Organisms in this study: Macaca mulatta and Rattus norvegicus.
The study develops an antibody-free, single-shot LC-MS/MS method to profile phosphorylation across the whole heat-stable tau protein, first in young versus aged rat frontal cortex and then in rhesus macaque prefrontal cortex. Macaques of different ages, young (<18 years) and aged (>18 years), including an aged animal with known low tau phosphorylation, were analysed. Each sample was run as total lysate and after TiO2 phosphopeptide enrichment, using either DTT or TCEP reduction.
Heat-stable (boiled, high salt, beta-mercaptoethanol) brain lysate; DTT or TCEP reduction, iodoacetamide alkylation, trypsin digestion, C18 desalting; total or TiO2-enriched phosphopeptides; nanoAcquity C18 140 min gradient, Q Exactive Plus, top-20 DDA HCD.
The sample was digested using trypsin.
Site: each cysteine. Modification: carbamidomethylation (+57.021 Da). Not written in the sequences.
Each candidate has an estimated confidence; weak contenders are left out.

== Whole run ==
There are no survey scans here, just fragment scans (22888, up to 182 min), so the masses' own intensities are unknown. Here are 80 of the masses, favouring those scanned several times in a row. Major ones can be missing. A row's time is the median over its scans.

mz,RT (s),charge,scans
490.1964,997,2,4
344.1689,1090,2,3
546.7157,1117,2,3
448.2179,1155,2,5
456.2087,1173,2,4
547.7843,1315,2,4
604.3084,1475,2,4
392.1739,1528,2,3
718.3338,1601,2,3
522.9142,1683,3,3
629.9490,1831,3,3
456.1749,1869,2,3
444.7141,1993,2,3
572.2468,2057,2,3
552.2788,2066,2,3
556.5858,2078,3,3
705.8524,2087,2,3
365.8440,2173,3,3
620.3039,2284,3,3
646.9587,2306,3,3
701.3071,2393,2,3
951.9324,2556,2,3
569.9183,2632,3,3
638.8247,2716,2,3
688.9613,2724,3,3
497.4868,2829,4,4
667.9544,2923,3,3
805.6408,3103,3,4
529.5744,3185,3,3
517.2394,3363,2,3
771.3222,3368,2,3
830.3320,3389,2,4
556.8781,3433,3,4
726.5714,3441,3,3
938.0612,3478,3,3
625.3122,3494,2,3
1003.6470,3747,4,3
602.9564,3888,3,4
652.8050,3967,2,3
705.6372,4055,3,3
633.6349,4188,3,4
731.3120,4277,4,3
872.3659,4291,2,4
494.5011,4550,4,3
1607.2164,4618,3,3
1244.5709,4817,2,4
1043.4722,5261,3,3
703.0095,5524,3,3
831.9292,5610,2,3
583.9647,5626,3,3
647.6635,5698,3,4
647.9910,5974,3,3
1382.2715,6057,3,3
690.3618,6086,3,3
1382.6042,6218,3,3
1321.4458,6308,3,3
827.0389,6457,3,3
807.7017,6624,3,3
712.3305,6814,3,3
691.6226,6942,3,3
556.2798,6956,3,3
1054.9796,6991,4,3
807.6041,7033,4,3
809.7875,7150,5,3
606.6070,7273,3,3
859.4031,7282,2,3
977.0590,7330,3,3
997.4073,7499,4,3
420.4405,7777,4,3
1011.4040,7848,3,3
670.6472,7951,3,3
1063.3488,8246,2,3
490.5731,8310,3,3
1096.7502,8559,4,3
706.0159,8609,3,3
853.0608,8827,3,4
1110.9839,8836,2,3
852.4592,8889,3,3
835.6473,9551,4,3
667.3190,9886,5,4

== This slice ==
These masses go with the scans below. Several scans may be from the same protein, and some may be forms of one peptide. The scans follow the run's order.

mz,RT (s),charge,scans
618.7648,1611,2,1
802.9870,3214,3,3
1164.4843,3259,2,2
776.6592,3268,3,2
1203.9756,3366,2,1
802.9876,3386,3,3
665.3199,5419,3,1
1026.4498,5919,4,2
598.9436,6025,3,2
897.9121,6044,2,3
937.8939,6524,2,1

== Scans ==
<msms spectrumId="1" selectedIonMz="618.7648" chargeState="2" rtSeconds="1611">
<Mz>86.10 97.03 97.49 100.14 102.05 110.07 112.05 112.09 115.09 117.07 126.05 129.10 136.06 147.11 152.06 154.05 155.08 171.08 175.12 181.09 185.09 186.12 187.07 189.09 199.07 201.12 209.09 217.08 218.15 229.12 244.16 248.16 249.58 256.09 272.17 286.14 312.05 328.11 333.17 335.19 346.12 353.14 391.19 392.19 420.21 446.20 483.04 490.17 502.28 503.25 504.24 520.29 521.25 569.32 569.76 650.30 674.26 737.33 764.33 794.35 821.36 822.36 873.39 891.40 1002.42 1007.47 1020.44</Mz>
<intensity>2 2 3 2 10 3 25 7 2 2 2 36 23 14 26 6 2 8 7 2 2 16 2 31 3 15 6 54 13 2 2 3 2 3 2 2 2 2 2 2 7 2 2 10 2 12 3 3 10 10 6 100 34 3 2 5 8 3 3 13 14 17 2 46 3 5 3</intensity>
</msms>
Match: SEEPGSETSDAK [99%]
Protein: Microtubule-associated protein tau (Mapt, P19332, Rattus norvegicus)
Fragment matches: y1 +K = 147.11; y2 +A = 218.15; y3 +D = 333.17; y4 +S = 420.21; y5 +T = 521.25; y6 +E = 650.30; y7 +S = 737.33; y8 +G = 794.35; y9 +P = 891.40; y9++ = 446.20; y10 +E = 1020.44; b2 +SE = 217.08; b3 +E = 346.12; y1-H2O = 129.10; y2-NH3 = 201.12; y5-H2O = 503.25; y9-H2O = 873.39; b2-H2O = 199.07; b3-H2O = 328.11; a2 = 189.09; int(PG) = 155.08; int(DA) = 187.07; Imm-E = 102.05

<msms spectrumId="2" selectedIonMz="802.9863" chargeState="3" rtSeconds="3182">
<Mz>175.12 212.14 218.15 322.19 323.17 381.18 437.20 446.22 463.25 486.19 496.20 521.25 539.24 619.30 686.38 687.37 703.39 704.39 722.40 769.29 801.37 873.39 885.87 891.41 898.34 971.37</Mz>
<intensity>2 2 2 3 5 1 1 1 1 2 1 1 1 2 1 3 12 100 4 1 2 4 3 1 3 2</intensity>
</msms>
Match: ESPPQPPADDGSEEPGS(ph)ETSDAK [40%]; ESPPQPPADDGSEEPGSETS(ph)DAK [15%]; ESPPQPPADDGSEEPGSET(ph)SDAK [5%]; something unlisted [40%]
These differ only in where the modification sits.
Protein: Microtubule-associated protein tau (Mapt, P19332, Rattus norvegicus), if the peptide is right
Fragment matches, taking the likeliest candidate: y2 +AK = 218.15; y9 = 971.37; y9++ = 486.19; b5 = 539.24; y9-H3PO4 = 873.39; y9-H3PO4++ = 437.20; y18-H3PO4++ = 885.87

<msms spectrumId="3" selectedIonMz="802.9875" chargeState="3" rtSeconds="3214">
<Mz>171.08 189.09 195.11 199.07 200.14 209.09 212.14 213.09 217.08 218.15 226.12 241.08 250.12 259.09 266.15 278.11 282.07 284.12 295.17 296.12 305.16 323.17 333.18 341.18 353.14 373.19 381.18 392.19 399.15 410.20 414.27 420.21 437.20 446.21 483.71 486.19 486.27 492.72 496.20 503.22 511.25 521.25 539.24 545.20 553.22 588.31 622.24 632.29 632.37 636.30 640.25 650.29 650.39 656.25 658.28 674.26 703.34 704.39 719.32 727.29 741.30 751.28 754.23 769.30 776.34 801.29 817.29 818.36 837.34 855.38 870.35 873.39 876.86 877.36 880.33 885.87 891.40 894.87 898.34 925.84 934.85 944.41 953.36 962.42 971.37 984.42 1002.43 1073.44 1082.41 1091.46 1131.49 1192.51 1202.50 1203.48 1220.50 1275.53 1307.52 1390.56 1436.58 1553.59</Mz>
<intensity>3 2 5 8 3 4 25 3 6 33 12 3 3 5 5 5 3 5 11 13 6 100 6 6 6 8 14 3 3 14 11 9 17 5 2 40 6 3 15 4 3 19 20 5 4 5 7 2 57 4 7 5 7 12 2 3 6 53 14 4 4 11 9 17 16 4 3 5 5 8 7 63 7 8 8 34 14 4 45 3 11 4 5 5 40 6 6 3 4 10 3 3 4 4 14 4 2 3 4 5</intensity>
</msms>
Compared with scan 1, this peptide measures about 1170.43 Da heavier. The peaks in common include that scan's y2, y3, y4 and y6.
Match: ESPPQPPADDGSEEPGS(ph)ETSDAK [99%]
Protein: Microtubule-associated protein tau (Mapt, P19332, Rattus norvegicus)
Fragment matches: y2 +AK = 218.15; y3 +D = 333.18; y4 +S = 420.21; y6 +ET = 650.29; y7 +S(ph) = 817.29; y9 +PG = 971.37; y9++ = 486.19; y18++ = 934.85; b2 +ES = 217.08; b5 +PPQ = 539.24; b6 +P = 636.30; b11 = 1091.46; b13 +SE = 1307.52; b14 +E = 1436.58; y2-H2O = 200.14; y6-H2O = 632.29; y7-H3PO4 = 719.32; y8-H3PO4 = 776.34; y9-H3PO4 = 873.39; y9-H2O = 953.36; y9-H3PO4++ = 437.20; y10-H3PO4 = 1002.43; y10-H2O = 1082.41; y13-H3PO4 = 1275.53; y14-H3PO4 = 1390.56; y17-H3PO4++ = 837.34; y18-H3PO4++ = 885.87; y18-H2O++ = 925.84; b2-H2O = 199.07; b3-H2O = 296.12; b11-H2O = 1073.44; a2 = 189.09; a5 = 511.25; int(PPA) = 266.15; int(PAD) = 284.12; int(PPQ) = 323.17; int(PPAD) = 381.18; int(PADD) = 399.15; int(SPPQ) = 410.20; int(PPADD) = 496.20; int(PPADDG) = 553.22; int(PPQPPA) = 588.31

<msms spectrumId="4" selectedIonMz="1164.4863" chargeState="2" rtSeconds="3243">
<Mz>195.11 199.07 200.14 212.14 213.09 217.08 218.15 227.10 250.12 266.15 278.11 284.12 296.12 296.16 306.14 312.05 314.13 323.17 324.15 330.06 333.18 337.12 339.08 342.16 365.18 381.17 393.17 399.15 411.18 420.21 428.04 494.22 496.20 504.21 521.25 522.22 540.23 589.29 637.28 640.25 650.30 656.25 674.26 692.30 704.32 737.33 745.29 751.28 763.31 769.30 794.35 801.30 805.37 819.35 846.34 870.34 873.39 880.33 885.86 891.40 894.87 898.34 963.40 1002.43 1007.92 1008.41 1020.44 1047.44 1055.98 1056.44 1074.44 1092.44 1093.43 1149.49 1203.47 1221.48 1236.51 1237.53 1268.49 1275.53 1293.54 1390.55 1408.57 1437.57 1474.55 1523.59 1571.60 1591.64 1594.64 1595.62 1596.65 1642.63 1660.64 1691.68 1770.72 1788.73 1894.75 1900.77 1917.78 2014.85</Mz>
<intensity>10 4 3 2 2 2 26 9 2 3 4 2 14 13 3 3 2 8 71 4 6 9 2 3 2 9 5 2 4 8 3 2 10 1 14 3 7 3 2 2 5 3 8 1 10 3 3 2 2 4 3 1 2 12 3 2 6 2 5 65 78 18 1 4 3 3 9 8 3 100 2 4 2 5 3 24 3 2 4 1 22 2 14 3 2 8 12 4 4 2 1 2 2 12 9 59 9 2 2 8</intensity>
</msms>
Relative to scan 3, the neutral mass is about 78.98 Da lighter. The peaks in common include scan 3's b2, y2, y3, y4 and y6.
Match: ESPPQ(deam)PPADDGSEEPGSETSDAK [99%]
Protein: Microtubule-associated protein tau (Mapt, P19332, Rattus norvegicus)
Fragment matches: y2 +AK = 218.15; y3 +D = 333.18; y4 +S = 420.21; y5 +T = 521.25; y6 +E = 650.30; y7 +S = 737.33; y8 +G = 794.35; y9 +P = 891.40; y10 +E = 1020.44; y11 +E = 1149.49; y12 +S = 1236.51; y13 +G = 1293.54; y14 +D = 1408.57; y15 +D = 1523.59; y16 +A = 1594.64; y17 +P = 1691.68; y17++ = 846.34; y18 +P = 1788.73; y18++ = 894.87; y19 +Q(deam) = 1917.78; y20 +P = 2014.85; y20++ = 1007.92; y21++ +P = 1056.44; b2 +ES = 217.08; b3 +P = 314.13; b4 +P = 411.18; b5 +Q(deam) = 540.23; b6 +P = 637.28; b8 +PA = 805.37; b11 +DDG = 1092.44; b14 +SEE = 1437.57; b16 +PG = 1591.64; y2-H2O = 200.14; y9-H2O = 873.39; y10-H2O = 1002.43; y13-H2O = 1275.53; y14-H2O = 1390.55; y18-H2O = 1770.72; y18-H2O++ = 885.86; y21-H2O++ = 1047.44; b2-H2O = 199.07; b3-H2O = 296.12; b4-H2O = 393.17; b5-H2O = 522.22; b11-H2O = 1074.44; b17-H2O = 1660.64; int(PP) = 195.11; int(PQ(deam)) = 227.10; int(PPA) = 266.15; int(PAD) = 284.12; int(PPQ(deam)) = 324.15; int(PPAD) = 381.17; int(PADD) = 399.15; int(PPADD) = 496.20; int(PPQ(deam)PPA) = 589.29

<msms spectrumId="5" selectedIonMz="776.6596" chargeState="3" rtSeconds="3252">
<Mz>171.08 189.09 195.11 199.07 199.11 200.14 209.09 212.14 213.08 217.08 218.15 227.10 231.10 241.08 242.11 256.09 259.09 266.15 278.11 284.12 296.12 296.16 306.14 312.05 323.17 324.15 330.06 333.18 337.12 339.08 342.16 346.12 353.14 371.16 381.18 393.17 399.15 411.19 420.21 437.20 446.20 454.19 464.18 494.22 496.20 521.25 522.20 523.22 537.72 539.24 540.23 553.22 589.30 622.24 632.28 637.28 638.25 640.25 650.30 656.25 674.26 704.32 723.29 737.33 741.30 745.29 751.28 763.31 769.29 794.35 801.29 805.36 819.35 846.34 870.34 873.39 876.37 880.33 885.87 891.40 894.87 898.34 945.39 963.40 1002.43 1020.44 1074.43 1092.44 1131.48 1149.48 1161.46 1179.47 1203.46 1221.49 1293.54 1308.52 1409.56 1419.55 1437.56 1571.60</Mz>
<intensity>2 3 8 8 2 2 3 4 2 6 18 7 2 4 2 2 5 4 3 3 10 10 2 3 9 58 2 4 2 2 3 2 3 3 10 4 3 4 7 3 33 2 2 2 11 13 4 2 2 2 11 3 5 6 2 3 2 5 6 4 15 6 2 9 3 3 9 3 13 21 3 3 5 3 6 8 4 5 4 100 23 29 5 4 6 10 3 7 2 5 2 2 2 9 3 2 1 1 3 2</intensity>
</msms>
The same neutral mass as scan 4, at another charge and at about the same time. Shared peaks include scan 4's y7, y8, y9, y10, y11, y13, y17++ and y18++.
Match: ESPPQ(deam)PPADDGSEEPGSETSDAK [99%]
Protein: Microtubule-associated protein tau (Mapt, P19332, Rattus norvegicus)
Fragment matches: y2 +AK = 218.15; y3 +D = 333.18; y4 +S = 420.21; y5 +T = 521.25; y6 +E = 650.30; y7 +S = 737.33; y8 +G = 794.35; y9 +P = 891.40; y9++ = 446.20; y10 +E = 1020.44; y11 +E = 1149.48; y13 +GS = 1293.54; y17++ = 846.34; y18++ +P = 894.87; b2 +ES = 217.08; b4 +PP = 411.19; b5 +Q(deam) = 540.23; b6 +P = 637.28; b8 +PA = 805.36; b11 +DDG = 1092.44; b12 +S = 1179.47; b13 +E = 1308.52; b14 +E = 1437.56; y2-H2O = 200.14; y6-H2O = 632.28; y9-H2O = 873.39; y9-H2O++ = 437.20; y10-H2O = 1002.43; y11-H2O = 1131.48; y18-H2O++ = 885.87; b2-H2O = 199.07; b3-H2O = 296.12; b4-H2O = 393.17; b11-H2O = 1074.43; b12-H2O = 1161.46; b14-H2O = 1419.55; a2 = 189.09; a14 = 1409.56; int(PP) = 195.11; int(PQ(deam)-CO) = 199.11; int(ET-H2O) = 213.08; int(PQ(deam)) = 227.10; int(ET) = 231.10; int(EE-H2O) = 241.08; int(PGS) = 242.11; int(EE) = 259.09; int(PPA) = 266.15; int(PAD) = 284.12; int(PPQ(deam)) = 324.15; int(SEE) = 346.12; int(EPGS) = 371.16; int(PPAD) = 381.18; int(PADD) = 399.15; int(PPADD) = 496.20; int(PPADDG) = 553.22; int(PPQ(deam)PPA) = 589.30

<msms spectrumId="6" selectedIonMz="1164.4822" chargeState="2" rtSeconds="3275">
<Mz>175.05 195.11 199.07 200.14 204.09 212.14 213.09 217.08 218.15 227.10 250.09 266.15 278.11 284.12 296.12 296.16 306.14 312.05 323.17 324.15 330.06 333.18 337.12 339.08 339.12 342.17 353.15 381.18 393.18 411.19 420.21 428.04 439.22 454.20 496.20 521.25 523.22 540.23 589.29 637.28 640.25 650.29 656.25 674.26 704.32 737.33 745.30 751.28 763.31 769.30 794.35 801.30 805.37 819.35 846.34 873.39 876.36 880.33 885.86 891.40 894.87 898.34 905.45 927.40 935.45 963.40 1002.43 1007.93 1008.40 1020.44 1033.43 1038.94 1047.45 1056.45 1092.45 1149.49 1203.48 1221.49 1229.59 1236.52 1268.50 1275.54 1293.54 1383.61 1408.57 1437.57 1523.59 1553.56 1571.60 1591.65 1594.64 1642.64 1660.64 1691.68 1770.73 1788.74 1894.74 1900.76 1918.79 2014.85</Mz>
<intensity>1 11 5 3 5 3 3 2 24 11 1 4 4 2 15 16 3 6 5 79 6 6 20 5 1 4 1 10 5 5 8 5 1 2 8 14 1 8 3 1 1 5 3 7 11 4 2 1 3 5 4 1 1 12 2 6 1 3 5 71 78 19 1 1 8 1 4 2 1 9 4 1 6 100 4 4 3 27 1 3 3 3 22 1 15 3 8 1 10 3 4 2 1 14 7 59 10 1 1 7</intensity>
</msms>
Same neutral mass as scan 5, in a different charge state and at about the same time. Recurring here: scan 5's y7, y8, y9, y10, y11, y13, y17++ and y18++.
Match: ESPPQ(deam)PPADDGSEEPGSETSDAK [99%]
Protein: Microtubule-associated protein tau (Mapt, P19332, Rattus norvegicus)
Fragment matches: y2 +AK = 218.15; y3 +D = 333.18; y4 +S = 420.21; y5 +T = 521.25; y6 +E = 650.29; y7 +S = 737.33; y8 +G = 794.35; y9 +P = 891.40; y10 +E = 1020.44; y11 +E = 1149.49; y12 +S = 1236.52; y13 +G = 1293.54; y14 +D = 1408.57; y15 +D = 1523.59; y16 +A = 1594.64; y17 +P = 1691.68; y17++ = 846.34; y18 +P = 1788.74; y18++ = 894.87; y20 +PQ(deam) = 2014.85; y20++ = 1007.93; y21++ +P = 1056.45; b2 +ES = 217.08; b4 +PP = 411.19; b5 +Q(deam) = 540.23; b6 +P = 637.28; b8 +PA = 805.37; b11 +DDG = 1092.45; b14 +SEE = 1437.57; b16 +PG = 1591.65; y2-H2O = 200.14; y9-H2O = 873.39; y10-H2O = 1002.43; y13-H2O = 1275.54; y18-H2O = 1770.73; y18-H2O++ = 885.86; y19-NH3 = 1900.76; y21-H2O++ = 1047.45; b2-H2O = 199.07; b3-H2O = 296.12; b4-H2O = 393.18; b17-H2O = 1660.64; int(PP) = 195.11; int(PQ(deam)) = 227.10; int(PPA) = 266.15; int(PAD) = 284.12; int(PPQ(deam)) = 324.15; int(PPAD) = 381.18; int(PPADD) = 496.20; int(PPQ(deam)PPA) = 589.29

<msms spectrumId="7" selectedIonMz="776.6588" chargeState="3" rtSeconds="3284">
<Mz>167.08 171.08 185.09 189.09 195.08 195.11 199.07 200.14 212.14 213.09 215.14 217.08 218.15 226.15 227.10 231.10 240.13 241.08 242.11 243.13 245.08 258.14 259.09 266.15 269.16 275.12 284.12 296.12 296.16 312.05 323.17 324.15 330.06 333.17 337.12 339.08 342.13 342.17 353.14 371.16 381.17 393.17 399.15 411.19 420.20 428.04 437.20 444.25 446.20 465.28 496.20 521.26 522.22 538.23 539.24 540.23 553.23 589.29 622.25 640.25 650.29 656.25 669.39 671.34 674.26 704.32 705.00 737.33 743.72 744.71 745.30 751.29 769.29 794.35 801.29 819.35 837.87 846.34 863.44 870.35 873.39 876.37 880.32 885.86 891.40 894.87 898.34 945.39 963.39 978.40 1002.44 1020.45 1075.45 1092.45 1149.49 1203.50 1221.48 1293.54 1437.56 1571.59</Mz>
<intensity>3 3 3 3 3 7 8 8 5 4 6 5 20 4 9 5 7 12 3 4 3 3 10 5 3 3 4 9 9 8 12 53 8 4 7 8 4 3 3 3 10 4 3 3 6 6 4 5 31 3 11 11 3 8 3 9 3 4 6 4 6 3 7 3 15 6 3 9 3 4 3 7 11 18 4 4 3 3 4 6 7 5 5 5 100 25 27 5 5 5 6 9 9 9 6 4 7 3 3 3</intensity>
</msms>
Same precursor as scan 5. Recurring here: scan 5's y8, y9, y9++, y10, y11, y13, y17++ and y18++.
Match: ESPPQ(deam)PPADDGSEEPGSETSDAK [95%]
Protein: Microtubule-associated protein tau (Mapt, P19332, Rattus norvegicus)
Fragment matches: y2 +AK = 218.15; y3 +D = 333.17; y4 +S = 420.20; y5 +T = 521.26; y6 +E = 650.29; y7 +S = 737.33; y8 +G = 794.35; y9 +P = 891.40; y9++ = 446.20; y10 +E = 1020.45; y11 +E = 1149.49; y13 +GS = 1293.54; y17++ = 846.34; y18++ +P = 894.87; b2 +ES = 217.08; b4 +PP = 411.19; b5 +Q(deam) = 540.23; b11 = 1092.45; b14 +SEE = 1437.56; y2-H2O = 200.14; y9-H2O = 873.39; y9-H2O++ = 437.20; y10-H2O = 1002.44; y18-H2O++ = 885.86; b2-H2O = 199.07; b3-H2O = 296.12; b4-H2O = 393.17; b5-H2O = 522.22; a2 = 189.09; int(SP-H2O) = 167.08; int(SP) = 185.09; int(PP) = 195.11; int(ET-H2O) = 213.09; int(PQ(deam)) = 227.10; int(ET) = 231.10; int(EE-H2O) = 241.08; int(PGS) = 242.11; int(EE) = 259.09; int(PPA) = 266.15; int(PAD) = 284.12; int(PPQ(deam)) = 324.15; int(EPGS) = 371.16; int(PPAD) = 381.17; int(PADD) = 399.15; int(PPADD) = 496.20; int(PPADDG) = 553.23; int(PPQ(deam)PPA) = 589.29

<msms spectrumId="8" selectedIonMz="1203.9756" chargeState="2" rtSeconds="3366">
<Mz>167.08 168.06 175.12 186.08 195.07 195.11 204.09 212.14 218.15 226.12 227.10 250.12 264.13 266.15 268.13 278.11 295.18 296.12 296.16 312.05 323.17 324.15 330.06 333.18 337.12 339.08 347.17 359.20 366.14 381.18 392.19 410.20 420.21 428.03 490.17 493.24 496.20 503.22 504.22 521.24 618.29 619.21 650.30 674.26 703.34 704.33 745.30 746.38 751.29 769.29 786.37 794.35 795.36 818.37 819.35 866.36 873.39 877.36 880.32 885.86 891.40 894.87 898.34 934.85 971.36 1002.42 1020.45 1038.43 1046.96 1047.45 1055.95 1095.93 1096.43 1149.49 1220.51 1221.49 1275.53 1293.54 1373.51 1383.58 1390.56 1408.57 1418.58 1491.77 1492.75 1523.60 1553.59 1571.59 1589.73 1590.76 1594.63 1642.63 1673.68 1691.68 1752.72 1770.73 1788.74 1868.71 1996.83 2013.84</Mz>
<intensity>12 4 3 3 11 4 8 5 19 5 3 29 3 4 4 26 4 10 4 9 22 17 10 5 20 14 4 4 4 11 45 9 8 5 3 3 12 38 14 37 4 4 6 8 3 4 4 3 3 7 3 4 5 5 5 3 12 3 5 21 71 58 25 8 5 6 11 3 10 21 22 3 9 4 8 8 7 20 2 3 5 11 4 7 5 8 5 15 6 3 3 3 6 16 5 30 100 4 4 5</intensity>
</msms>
Same neutral mass as scan 3, in a different charge state, but 3 min later. A modification may sit on another residue here, which would move the fragments between the two sites. Recurring here: scan 3's y2, y3, y4 and y6.
Match: ES(ph)PPQPPADDGSEEPGSETSDAK [99%]
Protein: Microtubule-associated protein tau (Mapt, P19332, Rattus norvegicus)
Fragment matches: y2 +AK = 218.15; y3 +D = 333.18; y4 +S = 420.21; y6 +ET = 650.30; y8 +GS = 794.35; y9 +P = 891.40; y10 +E = 1020.45; y11 +E = 1149.49; y13 +GS = 1293.54; y14 +D = 1408.57; y15 +D = 1523.60; y16 +A = 1594.63; y17 +P = 1691.68; y18 +P = 1788.74; y18++ = 894.87; y20 +PQ = 2013.84; y21++ +P = 1055.95; b5 = 619.21; y9-H2O = 873.39; y13-H2O = 1275.53; y14-H2O = 1390.56; y17-H2O = 1673.68; y18-H2O = 1770.73; y18-H2O++ = 885.86; y20-NH3 = 1996.83; y21-NH3++ = 1047.45; b3-H3PO4 = 296.12; b5-H3PO4 = 521.24; b6-H3PO4 = 618.29; b14-H3PO4 = 1418.58; int(PP) = 195.11; int(PQ) = 226.12; int(EP) = 227.10; int(PPA) = 266.15; int(PPQ) = 323.17; int(PPAD) = 381.18; int(S(ph)PPQ) = 490.17; int(PPADD) = 496.20

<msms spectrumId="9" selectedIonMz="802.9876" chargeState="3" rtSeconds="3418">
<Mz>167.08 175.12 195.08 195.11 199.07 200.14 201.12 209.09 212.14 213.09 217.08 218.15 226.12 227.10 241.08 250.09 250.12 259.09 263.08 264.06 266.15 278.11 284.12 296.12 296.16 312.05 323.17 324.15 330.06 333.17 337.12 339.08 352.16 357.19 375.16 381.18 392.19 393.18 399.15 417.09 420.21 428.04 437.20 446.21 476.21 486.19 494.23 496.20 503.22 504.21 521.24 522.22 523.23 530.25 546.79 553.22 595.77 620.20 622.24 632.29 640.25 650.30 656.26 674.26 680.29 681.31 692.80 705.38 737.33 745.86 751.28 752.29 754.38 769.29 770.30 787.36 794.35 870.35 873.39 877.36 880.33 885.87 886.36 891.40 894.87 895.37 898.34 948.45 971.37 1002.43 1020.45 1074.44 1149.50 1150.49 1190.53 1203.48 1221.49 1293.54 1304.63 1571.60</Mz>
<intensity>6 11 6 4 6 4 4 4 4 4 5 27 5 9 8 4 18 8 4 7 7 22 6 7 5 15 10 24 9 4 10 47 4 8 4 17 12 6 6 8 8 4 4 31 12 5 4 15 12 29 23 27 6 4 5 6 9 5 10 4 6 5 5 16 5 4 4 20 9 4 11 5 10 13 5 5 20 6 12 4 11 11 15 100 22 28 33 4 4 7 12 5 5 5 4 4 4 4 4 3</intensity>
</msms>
The same precursor as scan 3, but 3 min later. A modification may sit on another residue here, which would move the fragments between the two sites. The peaks in common include that scan's y2, y3, y4 and y6.
Match: ES(ph)PPQPPADDGSEEPGSETSDAK [85%]; ESPPQPPADDGS(ph)EEPGSETSDAK [15%]
These differ only in where the modification sits.
Protein: Microtubule-associated protein tau (Mapt, P19332, Rattus norvegicus)
Fragment matches, taking the likeliest candidate: y2 +AK = 218.15; y3 +D = 333.17; y4 +S = 420.21; y6 +ET = 650.30; y7 +S = 737.33; y8 +G = 794.35; y9 +P = 891.40; y9++ = 446.21; y10 +E = 1020.45; y13 +GSE = 1293.54; y18++ = 894.87; y2-H2O = 200.14; y2-NH3 = 201.12; y6-H2O = 632.29; y9-H2O = 873.39; y9-H2O++ = 437.20; y10-H2O = 1002.43; y18-H2O++ = 885.87; y18-NH3++ = 886.36; b2-H3PO4 = 199.07; b3-H3PO4 = 296.12; int(PPA) = 266.15; int(PAD) = 284.12; int(PPQ) = 323.17; int(PPAD) = 381.18; int(PADD) = 399.15; int(PPADD) = 496.20; int(PPADDG) = 553.22; y18++ isotope = 895.37

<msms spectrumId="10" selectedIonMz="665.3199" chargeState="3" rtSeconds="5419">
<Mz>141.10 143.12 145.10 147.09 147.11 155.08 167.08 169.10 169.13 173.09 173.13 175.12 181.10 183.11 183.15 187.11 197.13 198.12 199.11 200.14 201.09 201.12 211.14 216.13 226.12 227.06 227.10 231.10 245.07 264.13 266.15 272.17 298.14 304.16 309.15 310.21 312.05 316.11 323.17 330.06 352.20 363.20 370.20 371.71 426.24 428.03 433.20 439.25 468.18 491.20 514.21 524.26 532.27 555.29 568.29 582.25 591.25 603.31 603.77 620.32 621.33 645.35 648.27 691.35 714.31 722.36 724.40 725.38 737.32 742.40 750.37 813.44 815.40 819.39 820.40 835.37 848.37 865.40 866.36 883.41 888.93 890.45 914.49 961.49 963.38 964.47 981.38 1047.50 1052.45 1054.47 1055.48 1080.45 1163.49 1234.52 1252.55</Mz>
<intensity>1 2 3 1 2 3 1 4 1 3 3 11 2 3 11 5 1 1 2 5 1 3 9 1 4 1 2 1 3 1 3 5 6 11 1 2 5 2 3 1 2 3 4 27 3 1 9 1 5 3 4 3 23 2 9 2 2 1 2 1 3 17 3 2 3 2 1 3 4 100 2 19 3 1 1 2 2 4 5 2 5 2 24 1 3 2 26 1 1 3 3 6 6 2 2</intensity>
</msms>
Match: AKST(ph)PTAEDVTAPLVEER [60%]; AKS(ph)TPTAEDVTAPLVEER [40%]
These differ only in where the modification sits.
Protein: Microtubule-associated protein tau (Mapt, P19332, Rattus norvegicus)
Fragment matches, taking the likeliest candidate: y1 +R = 175.12; y2 +E = 304.16; y3 +E = 433.20; y4 +V = 532.27; y5 +L = 645.35; y6 +P = 742.40; y6++ = 371.71; y7 +A = 813.44; y8 +T = 914.49; b2 +AK = 200.14; b4 +ST(ph) = 468.18; b7 +PTA = 737.32; b8 +E = 866.36; b9 +D = 981.38; b9++ = 491.20; b10 +V = 1080.45; b11++ +T = 591.25; b12 +A = 1252.55; y6-H2O = 724.40; y6-NH3 = 725.38; b2-NH3 = 183.11; b4-H3PO4 = 370.20; b6-H2O = 648.27; b9-H3PO4 = 883.41; b9-H2O = 963.38; b11-H2O = 1163.49; b11-H2O++ = 582.25; b12-H2O = 1234.52; int(AP-CO) = 141.10; int(TA-CO) = 145.10; int(TA-H2O) = 155.08; int(AP) = 169.10; int(TA) = 173.09; int(VT-CO) = 173.13; int(PT-H2O) = 181.10; int(PL-CO) = 183.15; int(KS-H2O) = 198.12; int(PT) = 199.11; int(AE) = 201.09; int(VT) = 201.12; int(PL) = 211.14; int(KS) = 216.13; int(ED-H2O) = 227.06; int(ED) = 245.07; int(PLV) = 310.21; int(AED) = 316.11; int(PLVE) = 439.25; int(PTAED) = 514.21; int(PLVEE) = 568.29

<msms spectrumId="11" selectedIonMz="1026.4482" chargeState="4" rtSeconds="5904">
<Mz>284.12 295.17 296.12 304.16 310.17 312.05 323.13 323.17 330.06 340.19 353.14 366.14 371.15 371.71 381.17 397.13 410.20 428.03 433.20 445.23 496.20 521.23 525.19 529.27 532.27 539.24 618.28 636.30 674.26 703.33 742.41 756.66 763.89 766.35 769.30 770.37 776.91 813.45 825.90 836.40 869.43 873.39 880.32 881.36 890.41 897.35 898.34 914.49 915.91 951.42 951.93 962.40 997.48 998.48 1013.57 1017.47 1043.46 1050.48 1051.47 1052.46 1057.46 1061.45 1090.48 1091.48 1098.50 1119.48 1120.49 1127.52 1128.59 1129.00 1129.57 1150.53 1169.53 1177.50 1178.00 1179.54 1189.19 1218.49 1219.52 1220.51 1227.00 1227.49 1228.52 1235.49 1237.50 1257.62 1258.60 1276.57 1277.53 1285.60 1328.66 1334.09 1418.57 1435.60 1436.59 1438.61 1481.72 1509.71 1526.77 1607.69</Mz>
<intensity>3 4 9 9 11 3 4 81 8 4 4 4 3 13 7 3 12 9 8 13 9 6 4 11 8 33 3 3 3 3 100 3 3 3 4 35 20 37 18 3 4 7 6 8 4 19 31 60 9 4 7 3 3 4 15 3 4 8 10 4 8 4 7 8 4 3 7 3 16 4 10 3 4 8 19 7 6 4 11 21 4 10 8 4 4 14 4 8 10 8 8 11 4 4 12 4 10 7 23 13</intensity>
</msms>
Match: ESPPQPPADDGSEEPGSETSDAKST(ph)PTAEDVTAPLVEER [45%]; ESPPQPPADDGSEEPGSETSDAKS(ph)TPTAEDVTAPLVEER [30%]; ESPPQPPADDGSEEPGSETS(ph)DAKSTPTAEDVTAPLVEER [15%]
These differ only in where the modification sits.
Protein: Microtubule-associated protein tau (Mapt, P19332, Rattus norvegicus)
Fragment matches, taking the likeliest candidate: y2 +ER = 304.16; y3 +E = 433.20; y4 +V = 532.27; y6 +PL = 742.41; y6++ = 371.71; y7 +A = 813.45; y8 +T = 914.49; y9 +V = 1013.57; y10 +D = 1128.59; y11 +E = 1257.62; y12 +A = 1328.66; y14 +PT = 1526.77; y14++ = 763.89; y18++ = 997.48; y20++ +SD = 1098.50; y21+++ +T = 766.35; y24++ +GSE = 1285.60; y25++ +P = 1334.09; b5 = 539.24; b6 +P = 636.30; b11 = 1091.48; b14 +SEE = 1436.59; y24-H2O++ = 1276.57; b3-H2O = 296.12; b5-H2O = 521.23; b14-H2O = 1418.57; int(PAD) = 284.12; int(PPQ) = 323.17; int(EPGS) = 371.15; int(PPAD) = 381.17; int(SPPQ) = 410.20; int(PPADD) = 496.20

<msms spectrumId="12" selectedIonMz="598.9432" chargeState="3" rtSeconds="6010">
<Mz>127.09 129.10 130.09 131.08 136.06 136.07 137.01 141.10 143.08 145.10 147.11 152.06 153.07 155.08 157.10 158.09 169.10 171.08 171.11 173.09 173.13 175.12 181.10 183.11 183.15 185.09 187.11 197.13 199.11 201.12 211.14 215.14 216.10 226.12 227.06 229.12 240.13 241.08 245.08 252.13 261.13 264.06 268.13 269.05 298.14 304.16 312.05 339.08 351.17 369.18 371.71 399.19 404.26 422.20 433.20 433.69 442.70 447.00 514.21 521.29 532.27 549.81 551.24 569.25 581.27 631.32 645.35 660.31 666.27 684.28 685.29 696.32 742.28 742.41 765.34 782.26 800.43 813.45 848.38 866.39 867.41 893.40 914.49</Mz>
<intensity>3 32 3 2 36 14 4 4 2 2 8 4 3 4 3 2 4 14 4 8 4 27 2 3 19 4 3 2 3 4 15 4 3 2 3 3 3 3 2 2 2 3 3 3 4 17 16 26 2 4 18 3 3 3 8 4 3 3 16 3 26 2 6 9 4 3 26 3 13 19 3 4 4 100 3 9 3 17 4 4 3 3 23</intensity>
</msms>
Match: ST(ph)PTAEDVTAPLVEER [60%]; S(ph)TPTAEDVTAPLVEER [40%]
These differ only in where the modification sits.
Protein: Microtubule-associated protein tau (Mapt, P19332, Rattus norvegicus)
Fragment matches, taking the likeliest candidate: y1 +R = 175.12; y2 +E = 304.16; y3 +E = 433.20; y4 +V = 532.27; y5 +L = 645.35; y6 +P = 742.41; y6++ = 371.71; y7 +A = 813.45; y8 +T = 914.49; b2 +ST(ph) = 269.05; b7 = 782.26; y1-NH3 = 158.09; b2-H3PO4 = 171.08; b3-H3PO4 = 268.13; b4-H3PO4 = 369.18; b6-H3PO4 = 569.25; b7-H3PO4 = 684.28; int(AP-CO) = 141.10; int(TA-CO) = 145.10; int(TA-H2O) = 155.08; int(AP) = 169.10; int(PT-CO) = 171.11; int(TA) = 173.09; int(VT-CO) = 173.13; int(PT-H2O) = 181.10; int(VT-H2O) = 183.11; int(PL-CO) = 183.15; int(PT) = 199.11; int(VT) = 201.12; int(PL) = 211.14; int(ED-H2O) = 227.06; int(VE) = 229.12; int(ED) = 245.08; int(PTAE) = 399.19; int(PTAED) = 514.21

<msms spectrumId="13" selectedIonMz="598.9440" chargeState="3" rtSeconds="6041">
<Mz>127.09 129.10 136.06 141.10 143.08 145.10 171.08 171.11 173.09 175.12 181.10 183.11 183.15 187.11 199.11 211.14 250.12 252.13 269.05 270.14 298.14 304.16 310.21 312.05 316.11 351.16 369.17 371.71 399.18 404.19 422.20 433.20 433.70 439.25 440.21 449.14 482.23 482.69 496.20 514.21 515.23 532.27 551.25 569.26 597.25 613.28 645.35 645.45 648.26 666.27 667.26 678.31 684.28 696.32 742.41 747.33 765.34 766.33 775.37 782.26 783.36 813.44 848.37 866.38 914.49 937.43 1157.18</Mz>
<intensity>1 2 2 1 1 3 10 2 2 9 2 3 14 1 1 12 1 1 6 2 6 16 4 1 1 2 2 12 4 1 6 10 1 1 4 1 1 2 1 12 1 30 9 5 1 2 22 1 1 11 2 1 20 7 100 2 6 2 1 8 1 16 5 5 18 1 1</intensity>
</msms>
Match: ST(ph)PTAEDVTAPLVEER [70%]; S(ph)TPTAEDVTAPLVEER [30%]
These differ only in where the modification sits.
Protein: Microtubule-associated protein tau (Mapt, P19332, Rattus norvegicus)
Fragment matches, taking the likeliest candidate: y1 +R = 175.12; y2 +E = 304.16; y3 +E = 433.20; y4 +V = 532.27; y5 +L = 645.35; y6 +P = 742.41; y6++ = 371.71; y7 +A = 813.44; y8 +T = 914.49; b2 +ST(ph) = 269.05; b7 = 782.26; b2-H3PO4 = 171.08; b4-H3PO4 = 369.17; b4-H2O = 449.14; b5-H3PO4 = 440.21; b6-H3PO4 = 569.26; b7-H3PO4 = 684.28; int(TA-CO) = 145.10; int(PT-CO) = 171.11; int(TA) = 173.09; int(PT-H2O) = 181.10; int(PL-CO) = 183.15; int(PT) = 199.11; int(PL) = 211.14; int(PTA-H2O) = 252.13; int(PTA) = 270.14; int(PLV) = 310.21; int(AED) = 316.11; int(PTAE) = 399.18; int(PLVE) = 439.25; int(PTAED) = 514.21; int(PTAEDV) = 613.28

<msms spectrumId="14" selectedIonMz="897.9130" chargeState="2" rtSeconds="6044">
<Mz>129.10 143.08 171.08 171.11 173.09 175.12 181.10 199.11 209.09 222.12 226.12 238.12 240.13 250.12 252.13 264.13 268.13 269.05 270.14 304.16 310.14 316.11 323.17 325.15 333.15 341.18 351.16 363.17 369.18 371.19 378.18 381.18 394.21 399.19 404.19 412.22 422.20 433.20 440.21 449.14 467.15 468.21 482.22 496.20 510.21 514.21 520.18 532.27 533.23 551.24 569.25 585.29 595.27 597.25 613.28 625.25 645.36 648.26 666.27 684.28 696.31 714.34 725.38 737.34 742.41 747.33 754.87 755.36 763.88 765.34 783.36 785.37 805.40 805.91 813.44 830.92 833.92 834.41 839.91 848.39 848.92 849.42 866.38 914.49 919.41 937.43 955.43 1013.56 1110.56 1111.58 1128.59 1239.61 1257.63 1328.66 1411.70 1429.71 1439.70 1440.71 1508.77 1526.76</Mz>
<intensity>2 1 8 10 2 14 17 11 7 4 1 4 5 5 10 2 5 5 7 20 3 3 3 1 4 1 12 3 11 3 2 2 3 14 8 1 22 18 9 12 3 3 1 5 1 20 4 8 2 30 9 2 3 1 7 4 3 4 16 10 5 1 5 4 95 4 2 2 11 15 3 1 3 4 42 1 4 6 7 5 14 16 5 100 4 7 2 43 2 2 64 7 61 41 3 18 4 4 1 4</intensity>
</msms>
Match: ST(ph)PTAEDVTAPLVEER [90%]; S(ph)TPTAEDVTAPLVEER [5%]
These differ only in where the modification sits.
Protein: Microtubule-associated protein tau (Mapt, P19332, Rattus norvegicus)
Fragment matches, taking the likeliest candidate: y1 +R = 175.12; y2 +E = 304.16; y3 +E = 433.20; y4 +V = 532.27; y5 +L = 645.36; y6 +P = 742.41; y7 +A = 813.44; y8 +T = 914.49; y9 +V = 1013.56; y10 +D = 1128.59; y11 +E = 1257.63; y12 +A = 1328.66; y13 +T = 1429.71; y14 +P = 1526.76; y14++ = 763.88; b2 +ST(ph) = 269.05; b4 +PT = 467.15; y6-NH3 = 725.38; y11-H2O = 1239.61; y13-H2O = 1411.70; y14-H2O++ = 754.87; y15-H3PO4++ = 805.40; b2-H3PO4 = 171.08; b3-H3PO4 = 268.13; b4-H3PO4 = 369.18; b4-H2O = 449.14; b5-H3PO4 = 440.21; b5-H2O = 520.18; b6-H3PO4 = 569.25; b7-H3PO4 = 684.28; b8-H3PO4 = 783.36; b10-H3PO4 = 955.43; p-H3PO4++ = 848.92; int(PT-CO) = 171.11; int(TA) = 173.09; int(PT-H2O) = 181.10; int(PT) = 199.11; int(PTA-H2O) = 252.13; int(PTA) = 270.14; int(AED) = 316.11; int(PTAE) = 399.19; int(PTAED) = 514.21; int(PTAEDV) = 613.28; y15-H3PO4++ isotope = 805.91; p-H3PO4++ isotope = 849.42

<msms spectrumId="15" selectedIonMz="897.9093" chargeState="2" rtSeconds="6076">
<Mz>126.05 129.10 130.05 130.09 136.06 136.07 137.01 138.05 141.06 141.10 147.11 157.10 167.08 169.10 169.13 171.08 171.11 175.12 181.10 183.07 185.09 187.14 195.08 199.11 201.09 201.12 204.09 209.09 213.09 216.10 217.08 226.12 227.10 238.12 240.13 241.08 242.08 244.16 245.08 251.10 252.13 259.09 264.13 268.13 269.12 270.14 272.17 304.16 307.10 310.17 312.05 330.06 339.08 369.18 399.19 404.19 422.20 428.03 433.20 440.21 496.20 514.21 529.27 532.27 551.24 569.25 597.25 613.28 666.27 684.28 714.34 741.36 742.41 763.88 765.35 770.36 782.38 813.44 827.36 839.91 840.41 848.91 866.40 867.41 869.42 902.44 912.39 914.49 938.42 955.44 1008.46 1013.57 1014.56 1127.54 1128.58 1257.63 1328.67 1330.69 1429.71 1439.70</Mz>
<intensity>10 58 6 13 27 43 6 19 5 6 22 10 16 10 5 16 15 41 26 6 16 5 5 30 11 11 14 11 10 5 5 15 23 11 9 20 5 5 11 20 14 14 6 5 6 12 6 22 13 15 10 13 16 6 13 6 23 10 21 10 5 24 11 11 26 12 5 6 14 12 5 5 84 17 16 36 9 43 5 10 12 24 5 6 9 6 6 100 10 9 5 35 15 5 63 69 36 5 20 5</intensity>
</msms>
The same precursor as scan 14. Shared peaks include that scan's y7, y8, y9, y10, y11, y12, y13 and y14++.
Match: ST(ph)PTAEDVTAPLVEER [60%]; S(ph)TPTAEDVTAPLVEER [40%]
These differ only in where the modification sits.
Protein: Microtubule-associated protein tau (Mapt, P19332, Rattus norvegicus)
Fragment matches, taking the likeliest candidate: y1 +R = 175.12; y2 +E = 304.16; y3 +E = 433.20; y4 +V = 532.27; y6 +PL = 742.41; y7 +A = 813.44; y8 +T = 914.49; y9 +V = 1013.57; y10 +D = 1128.58; y11 +E = 1257.63; y12 +A = 1328.67; y13 +T = 1429.71; y14++ +P = 763.88; b2-H3PO4 = 171.08; b3-H3PO4 = 268.13; b4-H3PO4 = 369.18; b5-H3PO4 = 440.21; b6-H3PO4 = 569.25; b7-H3PO4 = 684.28; b10-H3PO4 = 955.44; p-H3PO4++ = 848.91; int(AP-CO) = 141.10; int(AP) = 169.10; int(PT-CO) = 171.11; int(PT-H2O) = 181.10; int(AE-H2O) = 183.07; int(PT) = 199.11; int(AE) = 201.09; int(VT) = 201.12; int(ED-CO) = 217.08; int(EE-H2O) = 241.08; int(ED) = 245.08; int(PTA-H2O) = 252.13; int(EE) = 259.09; int(PTA) = 270.14; int(PTAE) = 399.19; int(PTAED) = 514.21; int(PTAEDV) = 613.28

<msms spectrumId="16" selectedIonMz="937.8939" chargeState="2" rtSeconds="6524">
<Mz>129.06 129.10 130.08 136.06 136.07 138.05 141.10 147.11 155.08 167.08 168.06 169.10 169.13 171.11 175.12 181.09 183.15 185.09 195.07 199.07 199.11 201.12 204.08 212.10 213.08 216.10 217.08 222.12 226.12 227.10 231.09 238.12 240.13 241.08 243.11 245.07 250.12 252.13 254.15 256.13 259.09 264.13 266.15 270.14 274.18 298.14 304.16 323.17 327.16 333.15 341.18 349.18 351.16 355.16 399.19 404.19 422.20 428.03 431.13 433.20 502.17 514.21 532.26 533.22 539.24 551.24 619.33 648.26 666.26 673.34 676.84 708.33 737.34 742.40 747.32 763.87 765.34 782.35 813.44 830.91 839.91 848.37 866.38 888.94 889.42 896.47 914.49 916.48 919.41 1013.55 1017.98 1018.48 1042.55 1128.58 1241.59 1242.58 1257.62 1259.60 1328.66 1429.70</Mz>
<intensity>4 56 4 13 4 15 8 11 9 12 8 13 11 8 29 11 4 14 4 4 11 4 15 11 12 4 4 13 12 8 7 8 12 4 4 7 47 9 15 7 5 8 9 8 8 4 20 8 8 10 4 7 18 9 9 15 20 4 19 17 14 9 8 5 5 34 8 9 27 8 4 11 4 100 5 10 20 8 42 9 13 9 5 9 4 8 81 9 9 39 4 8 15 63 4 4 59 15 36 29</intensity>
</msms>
Relative to scan 14, this peptide measures about 79.96 Da heavier. Recurring here: that scan's y7, y8, y9, y10, y11, y12, y13 and y14++.
Match: S(ph)T(ph)PTAEDVTAPLVEER [99%]
Protein: Microtubule-associated protein tau (Mapt, P19332, Rattus norvegicus)
Fragment matches: y1 +R = 175.12; y2 +E = 304.16; y3 +E = 433.20; y4 +V = 532.26; y6 +PL = 742.40; y7 +A = 813.44; y8 +T = 914.49; y9 +V = 1013.55; y10 +D = 1128.58; y11 +E = 1257.62; y12 +A = 1328.66; y13 +T = 1429.70; y14++ +P = 763.87; y8-H2O = 896.47; int(PTA-H2O) = 252.13; int(PTA) = 270.14; int(PTAED) = 514.21

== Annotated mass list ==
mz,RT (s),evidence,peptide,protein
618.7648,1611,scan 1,SEEPGSETSDAK,Mapt
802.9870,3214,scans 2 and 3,ESPPQPPADDGSEEPGS(ph)ETSDAK,Mapt
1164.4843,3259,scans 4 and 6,ESPPQ(deam)PPADDGSEEPGSETSDAK,Mapt
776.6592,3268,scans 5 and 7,ESPPQ(deam)PPADDGSEEPGSETSDAK,Mapt
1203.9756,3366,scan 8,ES(ph)PPQPPADDGSEEPGSETSDAK,Mapt
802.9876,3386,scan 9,ES(ph)PPQPPADDGSEEPGSETSDAK (site uncertain),Mapt
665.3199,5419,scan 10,AKST(ph)PTAEDVTAPLVEER (site uncertain),Mapt
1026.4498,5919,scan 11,ESPPQPPADDGSEEPGSETSDAKST(ph)PTAEDVTAPLVEER (site uncertain),Mapt
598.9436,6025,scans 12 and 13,ST(ph)PTAEDVTAPLVEER (site uncertain),Mapt
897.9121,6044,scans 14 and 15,ST(ph)PTAEDVTAPLVEER (site uncertain),Mapt
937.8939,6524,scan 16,S(ph)T(ph)PTAEDVTAPLVEER,Mapt

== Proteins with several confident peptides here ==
- Scans 1, 3, 4, 5, 6, 7, 8, 9, 10, 11, 12, 13, 14, 15 and 16: 5 peptides of Microtubule-associated protein tau (Mapt, P19332, Rattus norvegicus). These scans cover residues 34-72 of its 752 residues. Scan 2 may belong here too.